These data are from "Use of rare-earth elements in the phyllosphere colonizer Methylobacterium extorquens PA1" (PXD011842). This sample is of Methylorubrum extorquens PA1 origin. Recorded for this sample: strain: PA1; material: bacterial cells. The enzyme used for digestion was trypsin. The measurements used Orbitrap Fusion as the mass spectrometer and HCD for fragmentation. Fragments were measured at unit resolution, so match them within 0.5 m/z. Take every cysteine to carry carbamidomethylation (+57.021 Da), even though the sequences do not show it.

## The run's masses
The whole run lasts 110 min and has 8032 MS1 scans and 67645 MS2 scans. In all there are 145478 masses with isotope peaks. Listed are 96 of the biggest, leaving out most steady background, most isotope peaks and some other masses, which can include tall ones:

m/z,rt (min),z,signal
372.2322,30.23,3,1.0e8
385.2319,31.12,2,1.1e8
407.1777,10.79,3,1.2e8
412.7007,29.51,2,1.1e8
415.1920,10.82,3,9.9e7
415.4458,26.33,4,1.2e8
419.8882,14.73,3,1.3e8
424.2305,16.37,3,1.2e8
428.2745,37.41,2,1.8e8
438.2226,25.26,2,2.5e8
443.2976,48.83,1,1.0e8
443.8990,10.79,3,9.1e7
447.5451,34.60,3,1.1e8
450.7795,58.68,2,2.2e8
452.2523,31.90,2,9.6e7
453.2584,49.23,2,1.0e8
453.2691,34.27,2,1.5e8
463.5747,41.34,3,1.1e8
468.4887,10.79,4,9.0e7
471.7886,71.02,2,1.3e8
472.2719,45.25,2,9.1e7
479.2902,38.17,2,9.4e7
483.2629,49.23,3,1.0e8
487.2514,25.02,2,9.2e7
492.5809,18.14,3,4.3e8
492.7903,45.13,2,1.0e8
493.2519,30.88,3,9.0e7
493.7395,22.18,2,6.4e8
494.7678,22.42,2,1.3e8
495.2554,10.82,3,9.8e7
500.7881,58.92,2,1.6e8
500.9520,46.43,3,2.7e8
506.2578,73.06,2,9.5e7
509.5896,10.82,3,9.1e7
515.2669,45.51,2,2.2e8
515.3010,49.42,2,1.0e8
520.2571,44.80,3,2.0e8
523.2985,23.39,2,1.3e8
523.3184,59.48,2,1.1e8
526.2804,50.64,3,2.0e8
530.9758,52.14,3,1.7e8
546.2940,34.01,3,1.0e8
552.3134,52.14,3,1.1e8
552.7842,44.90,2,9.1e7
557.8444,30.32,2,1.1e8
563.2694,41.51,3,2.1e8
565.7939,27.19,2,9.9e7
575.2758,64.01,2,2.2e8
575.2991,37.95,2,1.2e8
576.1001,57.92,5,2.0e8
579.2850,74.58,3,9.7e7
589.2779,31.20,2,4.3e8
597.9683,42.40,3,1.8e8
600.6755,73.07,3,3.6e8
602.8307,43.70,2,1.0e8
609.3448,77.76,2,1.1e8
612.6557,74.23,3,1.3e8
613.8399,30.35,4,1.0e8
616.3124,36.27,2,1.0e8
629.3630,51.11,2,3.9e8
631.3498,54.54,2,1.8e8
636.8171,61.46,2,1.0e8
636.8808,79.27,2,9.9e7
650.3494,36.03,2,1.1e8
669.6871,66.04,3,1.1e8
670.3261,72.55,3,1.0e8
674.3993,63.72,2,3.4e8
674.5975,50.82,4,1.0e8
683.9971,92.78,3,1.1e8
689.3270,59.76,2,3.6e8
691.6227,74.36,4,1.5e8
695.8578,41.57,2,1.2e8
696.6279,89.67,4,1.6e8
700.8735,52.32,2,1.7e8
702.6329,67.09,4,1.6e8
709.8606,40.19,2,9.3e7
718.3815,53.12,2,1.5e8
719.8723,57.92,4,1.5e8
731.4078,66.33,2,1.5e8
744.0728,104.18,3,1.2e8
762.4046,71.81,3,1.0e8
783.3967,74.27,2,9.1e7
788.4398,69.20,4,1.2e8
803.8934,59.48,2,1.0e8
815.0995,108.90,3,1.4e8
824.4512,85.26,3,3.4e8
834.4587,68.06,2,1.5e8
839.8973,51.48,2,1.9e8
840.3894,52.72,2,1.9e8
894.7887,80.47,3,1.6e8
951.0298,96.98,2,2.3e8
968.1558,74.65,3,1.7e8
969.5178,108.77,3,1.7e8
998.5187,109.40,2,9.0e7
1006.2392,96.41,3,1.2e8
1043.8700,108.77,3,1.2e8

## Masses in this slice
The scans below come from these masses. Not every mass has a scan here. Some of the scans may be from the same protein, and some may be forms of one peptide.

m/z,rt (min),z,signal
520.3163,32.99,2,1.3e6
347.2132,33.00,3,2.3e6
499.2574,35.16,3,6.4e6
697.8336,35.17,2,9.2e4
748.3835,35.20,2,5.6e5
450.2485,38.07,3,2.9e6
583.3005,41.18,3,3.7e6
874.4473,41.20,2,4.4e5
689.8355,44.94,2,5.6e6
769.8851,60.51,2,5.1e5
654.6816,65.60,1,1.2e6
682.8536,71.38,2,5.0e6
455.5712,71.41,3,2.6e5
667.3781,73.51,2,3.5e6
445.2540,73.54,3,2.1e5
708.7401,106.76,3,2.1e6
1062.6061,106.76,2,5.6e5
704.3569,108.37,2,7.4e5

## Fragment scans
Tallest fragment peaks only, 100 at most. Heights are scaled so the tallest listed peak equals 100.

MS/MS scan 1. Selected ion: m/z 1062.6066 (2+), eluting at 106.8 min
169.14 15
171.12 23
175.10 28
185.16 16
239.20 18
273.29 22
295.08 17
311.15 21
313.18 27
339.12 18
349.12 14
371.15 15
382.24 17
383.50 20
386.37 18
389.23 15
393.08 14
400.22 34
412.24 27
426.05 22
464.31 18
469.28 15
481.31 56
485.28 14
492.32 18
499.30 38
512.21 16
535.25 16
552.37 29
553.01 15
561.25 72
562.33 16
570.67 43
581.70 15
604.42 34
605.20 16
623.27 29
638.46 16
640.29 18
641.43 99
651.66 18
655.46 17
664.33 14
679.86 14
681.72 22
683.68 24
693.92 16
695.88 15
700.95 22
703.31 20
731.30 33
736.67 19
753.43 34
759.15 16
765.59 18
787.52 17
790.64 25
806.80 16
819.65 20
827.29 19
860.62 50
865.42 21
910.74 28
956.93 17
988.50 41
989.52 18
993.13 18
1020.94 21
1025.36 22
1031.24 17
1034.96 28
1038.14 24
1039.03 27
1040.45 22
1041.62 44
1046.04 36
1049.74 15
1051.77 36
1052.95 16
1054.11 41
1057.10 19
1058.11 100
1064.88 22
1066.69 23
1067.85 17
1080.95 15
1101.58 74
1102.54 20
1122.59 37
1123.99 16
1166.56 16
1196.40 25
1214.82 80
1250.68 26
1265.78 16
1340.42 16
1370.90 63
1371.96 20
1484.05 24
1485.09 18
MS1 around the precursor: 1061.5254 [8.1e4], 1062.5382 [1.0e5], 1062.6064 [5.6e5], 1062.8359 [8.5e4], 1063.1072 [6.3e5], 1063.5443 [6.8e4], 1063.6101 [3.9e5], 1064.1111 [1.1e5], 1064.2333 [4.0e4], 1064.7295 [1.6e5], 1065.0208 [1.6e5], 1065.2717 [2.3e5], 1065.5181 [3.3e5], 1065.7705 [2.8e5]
Peak identities:
m/z 641.43: b8
m/z 1214.82: y11
m/z 1101.58: y10
m/z 561.25: y5
m/z 1370.90: y13
m/z 481.31: b6-H2O
m/z 860.62: y8
m/z 988.50: y9
m/z 499.30: b6
m/z 731.30: y7
m/z 552.37: b7-H2O
m/z 623.27: b8-H2O
m/z 910.74: b11
m/z 175.10: y1
m/z 313.18: a4
m/z 412.24: b5
m/z 1484.05: y14
m/z 171.12: b2
m/z 1371.96: y13 isotope
m/z 1102.54: y10 isotope
m/z 989.52: y9 isotope
m/z 1485.09: y14 isotope
m/z 562.33: y5 isotope
m/z 389.23: y3
Putative peptide: GIVAASAAIGVLLQEGIGDTIR
Confidence: secure

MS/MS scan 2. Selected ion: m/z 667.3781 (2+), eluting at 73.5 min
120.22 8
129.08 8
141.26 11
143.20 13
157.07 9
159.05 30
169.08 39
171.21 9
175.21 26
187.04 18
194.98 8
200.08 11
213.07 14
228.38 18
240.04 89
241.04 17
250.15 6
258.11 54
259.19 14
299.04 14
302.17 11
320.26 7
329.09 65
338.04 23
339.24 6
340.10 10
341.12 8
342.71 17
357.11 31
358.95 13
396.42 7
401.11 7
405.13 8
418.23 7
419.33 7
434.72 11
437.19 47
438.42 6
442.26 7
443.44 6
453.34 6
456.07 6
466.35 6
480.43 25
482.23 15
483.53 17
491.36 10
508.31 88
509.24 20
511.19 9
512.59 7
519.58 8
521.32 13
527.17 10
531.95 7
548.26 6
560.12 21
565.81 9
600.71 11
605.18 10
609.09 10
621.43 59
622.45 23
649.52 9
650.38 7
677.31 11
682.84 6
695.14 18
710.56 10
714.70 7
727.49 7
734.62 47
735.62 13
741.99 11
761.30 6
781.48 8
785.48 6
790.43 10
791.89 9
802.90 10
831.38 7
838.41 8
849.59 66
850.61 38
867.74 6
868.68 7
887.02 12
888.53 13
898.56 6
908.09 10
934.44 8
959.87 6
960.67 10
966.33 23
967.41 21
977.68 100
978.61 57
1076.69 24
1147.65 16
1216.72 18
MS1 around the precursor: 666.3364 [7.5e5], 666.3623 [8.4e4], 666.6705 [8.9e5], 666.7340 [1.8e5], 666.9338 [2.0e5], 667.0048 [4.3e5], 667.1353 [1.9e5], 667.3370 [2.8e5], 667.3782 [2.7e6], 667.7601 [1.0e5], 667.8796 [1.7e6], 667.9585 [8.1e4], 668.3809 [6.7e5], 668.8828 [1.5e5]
Peak identities:
m/z 977.68: y8
m/z 240.04: b3-H2O
m/z 508.31: y4
m/z 849.59: y7
m/z 621.43: y5
m/z 978.61: y8 isotope
m/z 258.11: b3
m/z 734.62: y6
m/z 437.19: y3
m/z 169.08: b2-H2O
m/z 850.61: y7 isotope
m/z 357.11: b4
m/z 159.05: a2
m/z 175.21: y1
m/z 1076.69: y9
m/z 622.45: y5 isotope
m/z 338.04: y2
m/z 509.24: y4 isotope
m/z 1216.72: y11-H2O
m/z 187.04: b2
m/z 1147.65: y10
m/z 735.62: y6 isotope
m/z 491.36: y4-NH3
m/z 157.07: y1-H2O
m/z 320.26: y2-H2O
m/z 831.38: y7-H2O
Putative peptide: VSAVQDLIAVYR
Confidence: secure

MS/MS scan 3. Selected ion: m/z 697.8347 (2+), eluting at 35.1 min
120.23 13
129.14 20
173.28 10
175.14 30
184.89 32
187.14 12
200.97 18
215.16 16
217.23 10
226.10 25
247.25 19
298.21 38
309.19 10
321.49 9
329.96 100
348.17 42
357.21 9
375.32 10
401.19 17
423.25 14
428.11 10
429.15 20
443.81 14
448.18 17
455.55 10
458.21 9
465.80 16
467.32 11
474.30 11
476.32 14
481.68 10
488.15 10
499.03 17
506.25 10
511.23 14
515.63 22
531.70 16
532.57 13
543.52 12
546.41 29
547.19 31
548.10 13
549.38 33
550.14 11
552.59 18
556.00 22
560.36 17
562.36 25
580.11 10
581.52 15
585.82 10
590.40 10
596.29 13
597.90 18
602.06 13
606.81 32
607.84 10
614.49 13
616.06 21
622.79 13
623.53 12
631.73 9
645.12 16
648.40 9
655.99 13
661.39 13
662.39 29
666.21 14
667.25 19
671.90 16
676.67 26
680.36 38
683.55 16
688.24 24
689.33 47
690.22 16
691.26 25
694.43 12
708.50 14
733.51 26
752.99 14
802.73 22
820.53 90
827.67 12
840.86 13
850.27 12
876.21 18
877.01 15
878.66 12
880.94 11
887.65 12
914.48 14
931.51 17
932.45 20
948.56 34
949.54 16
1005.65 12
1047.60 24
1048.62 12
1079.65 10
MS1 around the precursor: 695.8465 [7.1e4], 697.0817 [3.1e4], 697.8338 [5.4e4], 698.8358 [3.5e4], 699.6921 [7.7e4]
Peak identities:
m/z 820.53: y8
m/z 348.17: b3
m/z 948.56: y9
m/z 549.38: y5
m/z 175.14: y1
m/z 662.39: y6 or b6
m/z 733.51: y7
m/z 1047.60: y10
m/z 597.90: y11 2+
m/z 448.18: y4
m/z 931.51: y9-NH3
m/z 949.54: y9 isotope
m/z 1048.62: y10 isotope
m/z 173.28: a2
Putative peptide: EAM[+15.9949]VQSALTSADR
Confidence: secure

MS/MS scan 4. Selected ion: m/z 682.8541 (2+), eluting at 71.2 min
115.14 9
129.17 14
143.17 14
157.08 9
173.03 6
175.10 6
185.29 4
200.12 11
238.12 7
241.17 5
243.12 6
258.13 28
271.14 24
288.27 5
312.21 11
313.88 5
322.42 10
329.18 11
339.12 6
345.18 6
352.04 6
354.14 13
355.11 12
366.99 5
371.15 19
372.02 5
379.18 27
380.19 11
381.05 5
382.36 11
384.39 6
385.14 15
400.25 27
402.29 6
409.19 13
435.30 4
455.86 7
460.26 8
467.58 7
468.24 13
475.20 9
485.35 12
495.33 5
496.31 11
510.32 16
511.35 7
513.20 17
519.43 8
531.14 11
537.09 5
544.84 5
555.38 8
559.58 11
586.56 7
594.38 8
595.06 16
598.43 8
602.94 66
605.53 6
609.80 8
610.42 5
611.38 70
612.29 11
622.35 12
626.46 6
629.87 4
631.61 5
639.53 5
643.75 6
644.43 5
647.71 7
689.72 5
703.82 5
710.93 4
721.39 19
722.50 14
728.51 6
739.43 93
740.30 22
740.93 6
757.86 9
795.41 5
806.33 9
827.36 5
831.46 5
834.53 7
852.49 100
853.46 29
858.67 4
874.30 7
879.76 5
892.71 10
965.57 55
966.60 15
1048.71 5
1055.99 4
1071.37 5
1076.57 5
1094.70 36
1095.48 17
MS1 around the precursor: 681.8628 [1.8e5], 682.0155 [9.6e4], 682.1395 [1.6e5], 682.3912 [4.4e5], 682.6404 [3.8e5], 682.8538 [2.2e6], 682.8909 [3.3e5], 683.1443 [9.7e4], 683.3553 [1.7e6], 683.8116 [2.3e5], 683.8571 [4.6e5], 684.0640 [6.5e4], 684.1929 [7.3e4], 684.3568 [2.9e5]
Peak identities:
m/z 852.49: y7
m/z 739.43: y6
m/z 611.38: y5
m/z 602.94: y10-H2O 2+
m/z 965.57: y8
m/z 1094.70: y9
m/z 853.46: y7 isotope
m/z 400.25: b4
m/z 379.18: y3
m/z 271.14: b3
m/z 740.30: y6 isotope
m/z 721.39: y6-H2O
m/z 513.20: b5
m/z 510.32: y4
m/z 966.60: y8 isotope
m/z 143.17: b2
m/z 485.35: a5
m/z 612.29: y5 isotope
m/z 496.31: b5-NH3
m/z 115.14: a2
m/z 157.08: y1-H2O
m/z 594.38: y5-NH3
m/z 598.43: a6
m/z 511.35: y4 isotope
m/z 834.53: y7-H2O
m/z 175.10: y1
m/z 626.46: b6
m/z 243.12: a3
m/z 495.33: b5-H2O
m/z 1076.57: y9-H2O
Putative peptide: AAQELLQTMGFR
Confidence: secure

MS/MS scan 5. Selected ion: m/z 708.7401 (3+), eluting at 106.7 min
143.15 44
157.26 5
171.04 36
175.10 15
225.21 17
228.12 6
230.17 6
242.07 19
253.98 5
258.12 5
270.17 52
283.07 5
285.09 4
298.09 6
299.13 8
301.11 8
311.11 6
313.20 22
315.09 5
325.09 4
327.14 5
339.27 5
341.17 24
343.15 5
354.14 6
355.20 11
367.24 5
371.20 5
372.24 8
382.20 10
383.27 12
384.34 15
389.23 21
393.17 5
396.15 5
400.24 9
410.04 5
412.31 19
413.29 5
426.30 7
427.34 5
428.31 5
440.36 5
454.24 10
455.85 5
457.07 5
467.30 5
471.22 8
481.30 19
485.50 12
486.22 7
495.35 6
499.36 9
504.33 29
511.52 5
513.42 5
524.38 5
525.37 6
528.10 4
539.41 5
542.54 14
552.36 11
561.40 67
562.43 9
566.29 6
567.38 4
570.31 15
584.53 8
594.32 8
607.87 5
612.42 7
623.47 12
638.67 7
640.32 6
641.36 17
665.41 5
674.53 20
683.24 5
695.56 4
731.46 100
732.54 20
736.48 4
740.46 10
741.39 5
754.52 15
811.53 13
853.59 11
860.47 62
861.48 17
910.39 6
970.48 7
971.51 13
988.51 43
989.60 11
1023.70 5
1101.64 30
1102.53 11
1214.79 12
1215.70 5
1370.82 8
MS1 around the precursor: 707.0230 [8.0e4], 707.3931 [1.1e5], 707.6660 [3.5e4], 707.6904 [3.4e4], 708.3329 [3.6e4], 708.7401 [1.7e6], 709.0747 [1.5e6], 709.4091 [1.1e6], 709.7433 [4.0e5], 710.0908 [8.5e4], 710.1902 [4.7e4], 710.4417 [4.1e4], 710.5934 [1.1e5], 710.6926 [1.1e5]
Same neutral mass as scan 1, at another charge and at about the same time. Shared peaks include that scan's y3, y5, y7, y8, y9, y10, y11 and y13.
Peak identities:
m/z 731.46: y7
m/z 561.40: y5
m/z 860.47: y8
m/z 270.17: b3
m/z 143.15: a2
m/z 988.51: y9
m/z 171.04: b2
m/z 1101.64: y10
m/z 504.33: y4
m/z 341.17: b4
m/z 313.20: a4
m/z 389.23: y3
m/z 732.54: y7 isotope
m/z 674.53: y6
m/z 481.30: b6-H2O
m/z 412.31: b5
m/z 641.36: b8
m/z 861.48: y8 isotope
m/z 175.10: y1
m/z 754.52: b9
m/z 570.31: b7
m/z 811.53: b10
m/z 971.51: y9-NH3
m/z 1214.79: y11
m/z 989.60: y9 isotope
m/z 552.36: b7-H2O
m/z 1102.53: y10 isotope
m/z 562.43: y5 isotope
m/z 499.36: b6
m/z 372.24: y3-NH3
m/z 1370.82: y13
m/z 970.48: y9-H2O
m/z 413.29: b5 isotope
m/z 1023.70: b12
m/z 455.85: b11 2+
m/z 1215.70: y11 isotope
m/z 607.87: y11 2+
m/z 736.48: b9-H2O
Putative peptide: GIVAASAAIGVLLQEGIGDTIR
Confidence: secure

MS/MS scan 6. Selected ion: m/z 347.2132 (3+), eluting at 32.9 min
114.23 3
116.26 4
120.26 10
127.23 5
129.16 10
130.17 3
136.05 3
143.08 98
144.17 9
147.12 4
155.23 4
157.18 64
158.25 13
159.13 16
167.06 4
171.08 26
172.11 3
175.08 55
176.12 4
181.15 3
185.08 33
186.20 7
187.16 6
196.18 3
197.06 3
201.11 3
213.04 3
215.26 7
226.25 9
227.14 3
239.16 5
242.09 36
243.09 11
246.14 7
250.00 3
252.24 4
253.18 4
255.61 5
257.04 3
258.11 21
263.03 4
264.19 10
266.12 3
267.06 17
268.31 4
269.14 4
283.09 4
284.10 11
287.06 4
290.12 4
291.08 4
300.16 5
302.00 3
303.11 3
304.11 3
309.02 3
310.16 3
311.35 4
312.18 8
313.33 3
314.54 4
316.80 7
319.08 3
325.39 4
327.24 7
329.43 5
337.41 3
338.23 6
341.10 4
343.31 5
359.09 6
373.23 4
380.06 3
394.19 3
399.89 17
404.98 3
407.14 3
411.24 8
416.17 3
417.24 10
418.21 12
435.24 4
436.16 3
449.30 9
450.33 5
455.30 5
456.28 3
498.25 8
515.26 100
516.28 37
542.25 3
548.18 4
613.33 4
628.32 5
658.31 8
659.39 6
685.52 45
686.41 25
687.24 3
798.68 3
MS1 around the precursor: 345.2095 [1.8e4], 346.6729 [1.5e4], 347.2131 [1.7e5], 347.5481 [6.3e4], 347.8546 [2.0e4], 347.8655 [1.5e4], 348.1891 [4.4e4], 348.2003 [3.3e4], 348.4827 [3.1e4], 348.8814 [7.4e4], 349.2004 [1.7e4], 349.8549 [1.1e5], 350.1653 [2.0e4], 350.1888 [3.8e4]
Peak identities:
m/z 515.26: y4
m/z 143.08: a2
m/z 157.18: y1-H2O
m/z 175.08: y1
m/z 685.52: y6
m/z 516.28: y4 isotope
m/z 242.09: b3
m/z 171.08: b2
m/z 686.41: y6 isotope
m/z 258.11: y4 2+
m/z 399.89: y7 2+
m/z 267.06: y7 3+
m/z 418.21: y3
m/z 312.18: b7 2+
m/z 498.25: y4-NH3
m/z 628.32: y5
m/z 290.12: y2
Putative peptide: AVALGLPKDR
Confidence: secure

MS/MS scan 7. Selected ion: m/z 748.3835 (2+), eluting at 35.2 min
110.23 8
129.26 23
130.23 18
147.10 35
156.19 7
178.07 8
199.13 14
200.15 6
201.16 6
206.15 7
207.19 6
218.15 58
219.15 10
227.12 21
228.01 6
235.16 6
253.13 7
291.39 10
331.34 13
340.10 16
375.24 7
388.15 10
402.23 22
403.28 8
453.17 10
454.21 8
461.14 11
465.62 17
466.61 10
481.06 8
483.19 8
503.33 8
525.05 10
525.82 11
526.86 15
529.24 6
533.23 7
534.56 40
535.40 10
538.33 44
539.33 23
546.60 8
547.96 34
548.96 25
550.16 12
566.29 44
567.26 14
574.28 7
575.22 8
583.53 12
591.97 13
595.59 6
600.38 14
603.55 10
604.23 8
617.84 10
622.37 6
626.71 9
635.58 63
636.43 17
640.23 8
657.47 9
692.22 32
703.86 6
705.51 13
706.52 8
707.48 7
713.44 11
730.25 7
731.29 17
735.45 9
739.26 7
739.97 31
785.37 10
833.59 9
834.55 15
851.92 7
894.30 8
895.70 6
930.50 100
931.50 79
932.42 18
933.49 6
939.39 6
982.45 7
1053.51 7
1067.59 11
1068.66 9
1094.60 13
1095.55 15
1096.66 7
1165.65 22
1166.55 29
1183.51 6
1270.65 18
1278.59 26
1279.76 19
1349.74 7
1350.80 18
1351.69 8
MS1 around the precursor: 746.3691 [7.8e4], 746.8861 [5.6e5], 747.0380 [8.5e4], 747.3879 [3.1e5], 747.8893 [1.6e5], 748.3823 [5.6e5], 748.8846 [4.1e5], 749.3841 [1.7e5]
Peak identities:
m/z 930.50: y9
m/z 635.58: y12 2+
m/z 218.15: y2
m/z 566.29: b5
m/z 538.33: a5
m/z 534.56: y10 2+
m/z 147.10: y1
m/z 547.96: b10 2+
m/z 692.22: y13 2+
m/z 1278.59: b12
m/z 402.23: y4
m/z 227.12: b2
m/z 1279.76: b12 isotope
m/z 199.13: a2
m/z 567.26: b5 isotope
m/z 331.34: y3
m/z 591.97: y11 2+
m/z 1094.60: b10
m/z 1067.59: y10
m/z 1068.66: y10 isotope
m/z 403.28: y4 isotope
m/z 894.30: b8
m/z 1349.74: b13
m/z 201.16: y2-NH3
Putative peptide: LLSDHPACAEALAK
Confidence: secure

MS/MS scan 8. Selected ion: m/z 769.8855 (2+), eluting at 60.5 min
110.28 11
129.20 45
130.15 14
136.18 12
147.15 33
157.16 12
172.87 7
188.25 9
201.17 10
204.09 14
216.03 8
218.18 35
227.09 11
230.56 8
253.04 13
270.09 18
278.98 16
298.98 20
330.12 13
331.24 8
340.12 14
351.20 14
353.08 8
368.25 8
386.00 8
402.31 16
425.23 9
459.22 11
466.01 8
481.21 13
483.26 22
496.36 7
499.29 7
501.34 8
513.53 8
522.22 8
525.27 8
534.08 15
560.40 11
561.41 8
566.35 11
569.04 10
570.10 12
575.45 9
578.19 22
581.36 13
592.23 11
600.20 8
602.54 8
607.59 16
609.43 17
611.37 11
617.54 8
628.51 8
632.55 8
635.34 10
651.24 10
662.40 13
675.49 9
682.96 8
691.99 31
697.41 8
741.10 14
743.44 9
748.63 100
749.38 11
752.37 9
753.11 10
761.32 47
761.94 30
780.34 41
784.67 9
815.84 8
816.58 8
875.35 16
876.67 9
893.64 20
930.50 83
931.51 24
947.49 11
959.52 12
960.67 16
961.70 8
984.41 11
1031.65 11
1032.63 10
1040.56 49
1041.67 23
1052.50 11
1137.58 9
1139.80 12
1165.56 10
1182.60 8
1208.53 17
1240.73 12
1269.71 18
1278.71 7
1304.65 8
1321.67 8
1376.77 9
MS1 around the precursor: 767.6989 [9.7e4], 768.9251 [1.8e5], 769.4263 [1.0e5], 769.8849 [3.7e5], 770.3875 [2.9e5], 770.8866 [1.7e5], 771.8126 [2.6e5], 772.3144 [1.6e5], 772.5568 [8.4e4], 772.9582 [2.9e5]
Against scan 7, this peptide measures about 43.00 Da heavier. Recurring here: that scan's y1, y2, y3, y4, y9, y12 2+ and y13 2+. Shifted by that mass: scan 7's b2 to 270.09, b5 to 609.43, b10 to 1137.58, b12 to 1321.67.
Peak identities:
m/z 930.50: y9
m/z 761.32: precursor-H2O 2+
m/z 129.20: a1
m/z 218.18: y2
m/z 147.15: y1
m/z 691.99: y13 2+
m/z 931.51: y9 isotope
m/z 270.09: b2
m/z 1269.71: y12
m/z 609.43: b5
m/z 1208.53: b11
m/z 402.31: y4
m/z 581.36: a5
m/z 157.16: b1
m/z 749.38: a7
m/z 635.34: y12 2+
m/z 201.17: y2-NH3
m/z 1165.56: y11-NH3
m/z 1137.58: b10
m/z 466.01: y9 2+
m/z 1304.65: b12-NH3
m/z 602.54: y6
m/z 1321.67: b12
m/z 1182.60: y11
m/z 525.27: y10-H2O 2+
m/z 331.24: y3
m/z 682.96: y13-H2O 2+
Putative peptide: [+43.0058]-LLSDHPACAEALAK
Confidence: probable

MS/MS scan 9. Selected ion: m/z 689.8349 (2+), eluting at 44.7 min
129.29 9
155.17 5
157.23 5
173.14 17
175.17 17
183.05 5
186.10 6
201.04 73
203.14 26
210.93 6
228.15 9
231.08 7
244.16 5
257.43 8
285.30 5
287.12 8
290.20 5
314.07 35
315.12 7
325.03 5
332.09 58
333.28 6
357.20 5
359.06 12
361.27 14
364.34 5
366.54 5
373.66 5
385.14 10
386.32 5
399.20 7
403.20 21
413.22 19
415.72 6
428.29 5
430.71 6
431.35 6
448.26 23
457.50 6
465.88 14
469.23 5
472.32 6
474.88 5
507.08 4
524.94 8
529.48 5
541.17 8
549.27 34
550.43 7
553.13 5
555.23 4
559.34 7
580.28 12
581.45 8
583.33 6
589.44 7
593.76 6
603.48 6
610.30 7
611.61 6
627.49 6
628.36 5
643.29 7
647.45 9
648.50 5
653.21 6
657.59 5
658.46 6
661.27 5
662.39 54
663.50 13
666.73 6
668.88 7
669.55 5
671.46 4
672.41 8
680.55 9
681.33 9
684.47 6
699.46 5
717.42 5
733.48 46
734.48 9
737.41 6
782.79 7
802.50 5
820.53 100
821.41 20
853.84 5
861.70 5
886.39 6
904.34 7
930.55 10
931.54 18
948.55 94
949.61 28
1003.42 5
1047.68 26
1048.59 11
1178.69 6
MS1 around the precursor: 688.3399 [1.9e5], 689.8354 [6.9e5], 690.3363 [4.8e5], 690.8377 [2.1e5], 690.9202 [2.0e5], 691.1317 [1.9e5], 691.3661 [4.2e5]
Compared with scan 3, the neutral mass is about 16.00 Da lighter. Shared peaks include scan 3's y1, y4, y5, y7, y8, y9 and y10. Shifted by that mass: scan 3's b3 to 332.09.
Peak identities:
m/z 820.53: y8
m/z 948.55: y9
m/z 201.04: b2
m/z 332.09: b3
m/z 662.39: y6
m/z 733.48: y7
m/z 314.07: b3-H2O
m/z 549.27: y5
m/z 949.61: y9 isotope
m/z 1047.68: y10
m/z 448.26: y4
m/z 403.20: a4
m/z 821.41: y8 isotope
m/z 413.22: b4-H2O
m/z 931.54: b9
m/z 175.17: y1
m/z 173.14: a2
m/z 465.88: y9-H2O 2+
m/z 361.27: y3
m/z 663.50: y6 isotope
m/z 1048.59: y10 isotope
m/z 930.55: y9-H2O
m/z 734.48: y7 isotope
m/z 550.43: y5 isotope
m/z 559.34: b5
m/z 1178.69: y11
m/z 431.35: b4
m/z 183.05: b2-H2O
m/z 699.46: b7-H2O
m/z 290.20: y2
m/z 157.23: y1-H2O
m/z 717.42: b7
Putative peptide: EAMVQSALTSADR
Confidence: secure

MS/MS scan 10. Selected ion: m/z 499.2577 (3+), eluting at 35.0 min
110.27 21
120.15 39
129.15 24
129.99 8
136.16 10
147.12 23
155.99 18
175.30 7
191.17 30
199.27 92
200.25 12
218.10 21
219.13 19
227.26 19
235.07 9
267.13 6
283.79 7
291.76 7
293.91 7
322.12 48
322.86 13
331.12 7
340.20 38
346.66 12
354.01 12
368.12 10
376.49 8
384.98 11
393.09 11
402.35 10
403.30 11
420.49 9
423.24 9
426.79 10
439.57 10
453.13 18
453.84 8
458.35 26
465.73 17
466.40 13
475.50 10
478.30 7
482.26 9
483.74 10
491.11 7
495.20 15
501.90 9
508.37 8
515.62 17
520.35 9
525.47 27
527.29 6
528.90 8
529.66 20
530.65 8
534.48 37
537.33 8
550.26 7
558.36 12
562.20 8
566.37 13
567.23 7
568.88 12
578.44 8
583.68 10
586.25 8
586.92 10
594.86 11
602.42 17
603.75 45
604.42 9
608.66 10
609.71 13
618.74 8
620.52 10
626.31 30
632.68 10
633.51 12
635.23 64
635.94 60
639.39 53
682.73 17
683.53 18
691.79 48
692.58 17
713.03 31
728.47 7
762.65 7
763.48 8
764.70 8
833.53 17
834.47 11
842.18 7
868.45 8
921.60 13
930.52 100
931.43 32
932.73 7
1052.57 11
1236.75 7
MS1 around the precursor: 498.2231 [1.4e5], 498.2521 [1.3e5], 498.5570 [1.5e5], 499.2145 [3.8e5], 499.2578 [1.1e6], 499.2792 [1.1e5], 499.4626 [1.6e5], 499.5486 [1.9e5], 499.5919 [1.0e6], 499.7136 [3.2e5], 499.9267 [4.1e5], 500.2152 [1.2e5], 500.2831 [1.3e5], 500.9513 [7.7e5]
Same neutral mass as scan 7, at another charge and at about the same time. Shared peaks include scan 7's y1, y2, y3, y4, y9, y10 2+, y12 2+ and y13 2+.
Peak identities:
m/z 930.52: y9
m/z 199.27: a2
m/z 635.23: y12 2+
m/z 691.79: y13 2+
m/z 534.48: y10 2+
m/z 931.43: y9 isotope
m/z 129.15: y1-H2O
m/z 147.12: y1
m/z 218.10: y2
m/z 110.27: Imm-H
m/z 227.26: b2
m/z 833.53: y8
m/z 602.42: y6
m/z 465.73: y9 2+
m/z 566.37: b5
m/z 834.47: y8 isotope
m/z 368.12: b7 2+
m/z 402.35: y4
m/z 331.12: y3
m/z 283.79: b5 2+
m/z 762.65: y7
Putative peptide: LLSDHPACAEALAK
Confidence: secure

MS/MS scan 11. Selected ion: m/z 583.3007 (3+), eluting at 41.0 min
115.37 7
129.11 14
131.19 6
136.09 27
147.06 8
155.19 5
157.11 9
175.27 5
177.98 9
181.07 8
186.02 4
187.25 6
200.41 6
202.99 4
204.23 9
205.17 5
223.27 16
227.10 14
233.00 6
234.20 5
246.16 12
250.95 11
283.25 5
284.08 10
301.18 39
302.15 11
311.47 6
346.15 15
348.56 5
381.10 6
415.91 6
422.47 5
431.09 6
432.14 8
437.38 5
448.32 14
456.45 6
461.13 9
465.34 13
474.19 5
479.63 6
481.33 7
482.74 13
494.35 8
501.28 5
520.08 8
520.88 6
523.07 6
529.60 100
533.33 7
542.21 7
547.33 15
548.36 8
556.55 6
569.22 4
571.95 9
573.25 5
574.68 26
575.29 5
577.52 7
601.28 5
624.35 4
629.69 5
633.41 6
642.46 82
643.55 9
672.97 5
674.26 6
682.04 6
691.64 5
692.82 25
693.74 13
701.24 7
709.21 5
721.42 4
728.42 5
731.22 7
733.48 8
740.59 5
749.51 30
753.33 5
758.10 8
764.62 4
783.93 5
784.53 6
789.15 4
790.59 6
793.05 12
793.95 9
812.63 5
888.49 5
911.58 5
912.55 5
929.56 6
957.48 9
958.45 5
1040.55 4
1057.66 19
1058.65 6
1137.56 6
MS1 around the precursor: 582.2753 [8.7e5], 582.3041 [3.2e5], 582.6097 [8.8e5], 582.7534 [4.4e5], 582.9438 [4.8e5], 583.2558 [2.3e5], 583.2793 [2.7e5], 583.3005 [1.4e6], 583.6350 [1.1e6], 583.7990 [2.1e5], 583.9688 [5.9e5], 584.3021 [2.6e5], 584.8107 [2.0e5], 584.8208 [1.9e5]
Peak identities:
m/z 529.60: y10 2+
m/z 642.46: y12 2+
m/z 749.51: y14 2+
m/z 136.09: Imm-Y
m/z 692.82: y13 2+
m/z 1057.66: y10
m/z 223.27: a2
m/z 346.15: b3-H2O or b6 2+
m/z 129.11: y1-H2O
m/z 465.34: b4
m/z 246.16: y2
m/z 250.95: b2
m/z 147.06: y1
m/z 1058.65: y10 isotope
m/z 474.19: y4
m/z 575.29: y5
Putative peptide: YSLTPEPGGDRTVEVK
Confidence: secure

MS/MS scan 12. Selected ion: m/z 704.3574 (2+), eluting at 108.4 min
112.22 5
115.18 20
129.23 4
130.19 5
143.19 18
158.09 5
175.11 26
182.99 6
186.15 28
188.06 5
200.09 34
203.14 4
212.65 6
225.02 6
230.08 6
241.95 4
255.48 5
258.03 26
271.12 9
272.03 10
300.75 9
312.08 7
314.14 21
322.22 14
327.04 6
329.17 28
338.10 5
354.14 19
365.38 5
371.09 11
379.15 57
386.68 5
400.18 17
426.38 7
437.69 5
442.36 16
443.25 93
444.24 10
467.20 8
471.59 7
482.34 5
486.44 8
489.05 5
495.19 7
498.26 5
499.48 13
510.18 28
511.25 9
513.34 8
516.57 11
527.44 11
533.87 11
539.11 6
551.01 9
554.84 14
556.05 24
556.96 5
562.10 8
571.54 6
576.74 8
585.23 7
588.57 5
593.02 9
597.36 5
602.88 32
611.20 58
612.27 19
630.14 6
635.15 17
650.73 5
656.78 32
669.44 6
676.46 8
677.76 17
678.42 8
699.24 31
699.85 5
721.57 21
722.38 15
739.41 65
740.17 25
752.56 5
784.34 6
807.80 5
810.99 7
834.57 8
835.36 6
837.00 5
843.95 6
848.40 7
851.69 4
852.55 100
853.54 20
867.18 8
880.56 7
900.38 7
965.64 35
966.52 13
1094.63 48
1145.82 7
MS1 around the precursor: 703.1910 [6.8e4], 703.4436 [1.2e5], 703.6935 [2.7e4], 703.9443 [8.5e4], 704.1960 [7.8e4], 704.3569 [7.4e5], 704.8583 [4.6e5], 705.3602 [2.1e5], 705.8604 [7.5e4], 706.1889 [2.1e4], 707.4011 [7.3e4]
Relative to scan 4, the neutral mass is about 43.01 Da heavier. The peaks in common include scan 4's y1, y3, y4, y5, y6, y7, y8 and y9. Shifted by that mass: that scan's b2 to 186.15, b3 to 314.14, b4 to 443.25, b6 to 669.44.
Peak identities:
m/z 852.55: y7
m/z 443.25: b4
m/z 739.41: y6
m/z 611.20: y5
m/z 379.15: y3
m/z 1094.63: y9
m/z 965.64: y8
m/z 186.15: b2
m/z 510.18: y4
m/z 175.11: y1
m/z 314.14: b3
m/z 853.54: y7 isotope
m/z 115.18: b1
m/z 612.27: y5 isotope
m/z 322.22: y2
m/z 966.52: y8 isotope
m/z 444.24: b4 isotope
m/z 511.25: y4 isotope
m/z 834.57: y7-H2O
m/z 880.56: b8-H2O
m/z 669.44: b6
Putative peptide: [+43.0058]-AAQELLQTMGFR
Confidence: probable

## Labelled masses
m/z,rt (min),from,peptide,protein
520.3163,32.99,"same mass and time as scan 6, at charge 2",AVALGLPKDR,ispG
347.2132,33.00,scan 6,AVALGLPKDR,ispG
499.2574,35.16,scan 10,LLSDHPACAEALAK,ispG
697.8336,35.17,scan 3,EAM[+15.9949]VQSALTSADR,ispG
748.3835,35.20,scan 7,LLSDHPACAEALAK,ispG
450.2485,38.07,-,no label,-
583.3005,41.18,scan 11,YSLTPEPGGDRTVEVK,ispG
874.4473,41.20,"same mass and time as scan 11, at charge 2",YSLTPEPGGDRTVEVK,ispG
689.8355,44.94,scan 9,EAMVQSALTSADR,ispG
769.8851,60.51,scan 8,[+43.0058]-LLSDHPACAEALAK,ispG
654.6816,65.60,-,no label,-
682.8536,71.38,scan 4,AAQELLQTMGFR,ispG
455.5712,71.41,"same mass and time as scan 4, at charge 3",AAQELLQTMGFR,ispG
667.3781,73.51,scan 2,VSAVQDLIAVYR,ispG
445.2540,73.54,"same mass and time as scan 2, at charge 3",VSAVQDLIAVYR,ispG
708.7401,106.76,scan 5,GIVAASAAIGVLLQEGIGDTIR,ispG
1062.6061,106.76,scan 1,GIVAASAAIGVLLQEGIGDTIR,ispG
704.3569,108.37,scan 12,[+43.0058]-AAQELLQTMGFR,ispG

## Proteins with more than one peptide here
- Scans 1, 2, 3, 4, 5, 6, 7, 8, 9, 10, 11 and 12: 7 peptides of 4-hydroxy-3-methylbut-2-en-1-yl diphosphate synthase (flavodoxin) (ispG, A0A2N9AUL0, Methylorubrum extorquens). These scans cover residues 126-139, 207-229, 236-247 and 270-319 of its 442 residues.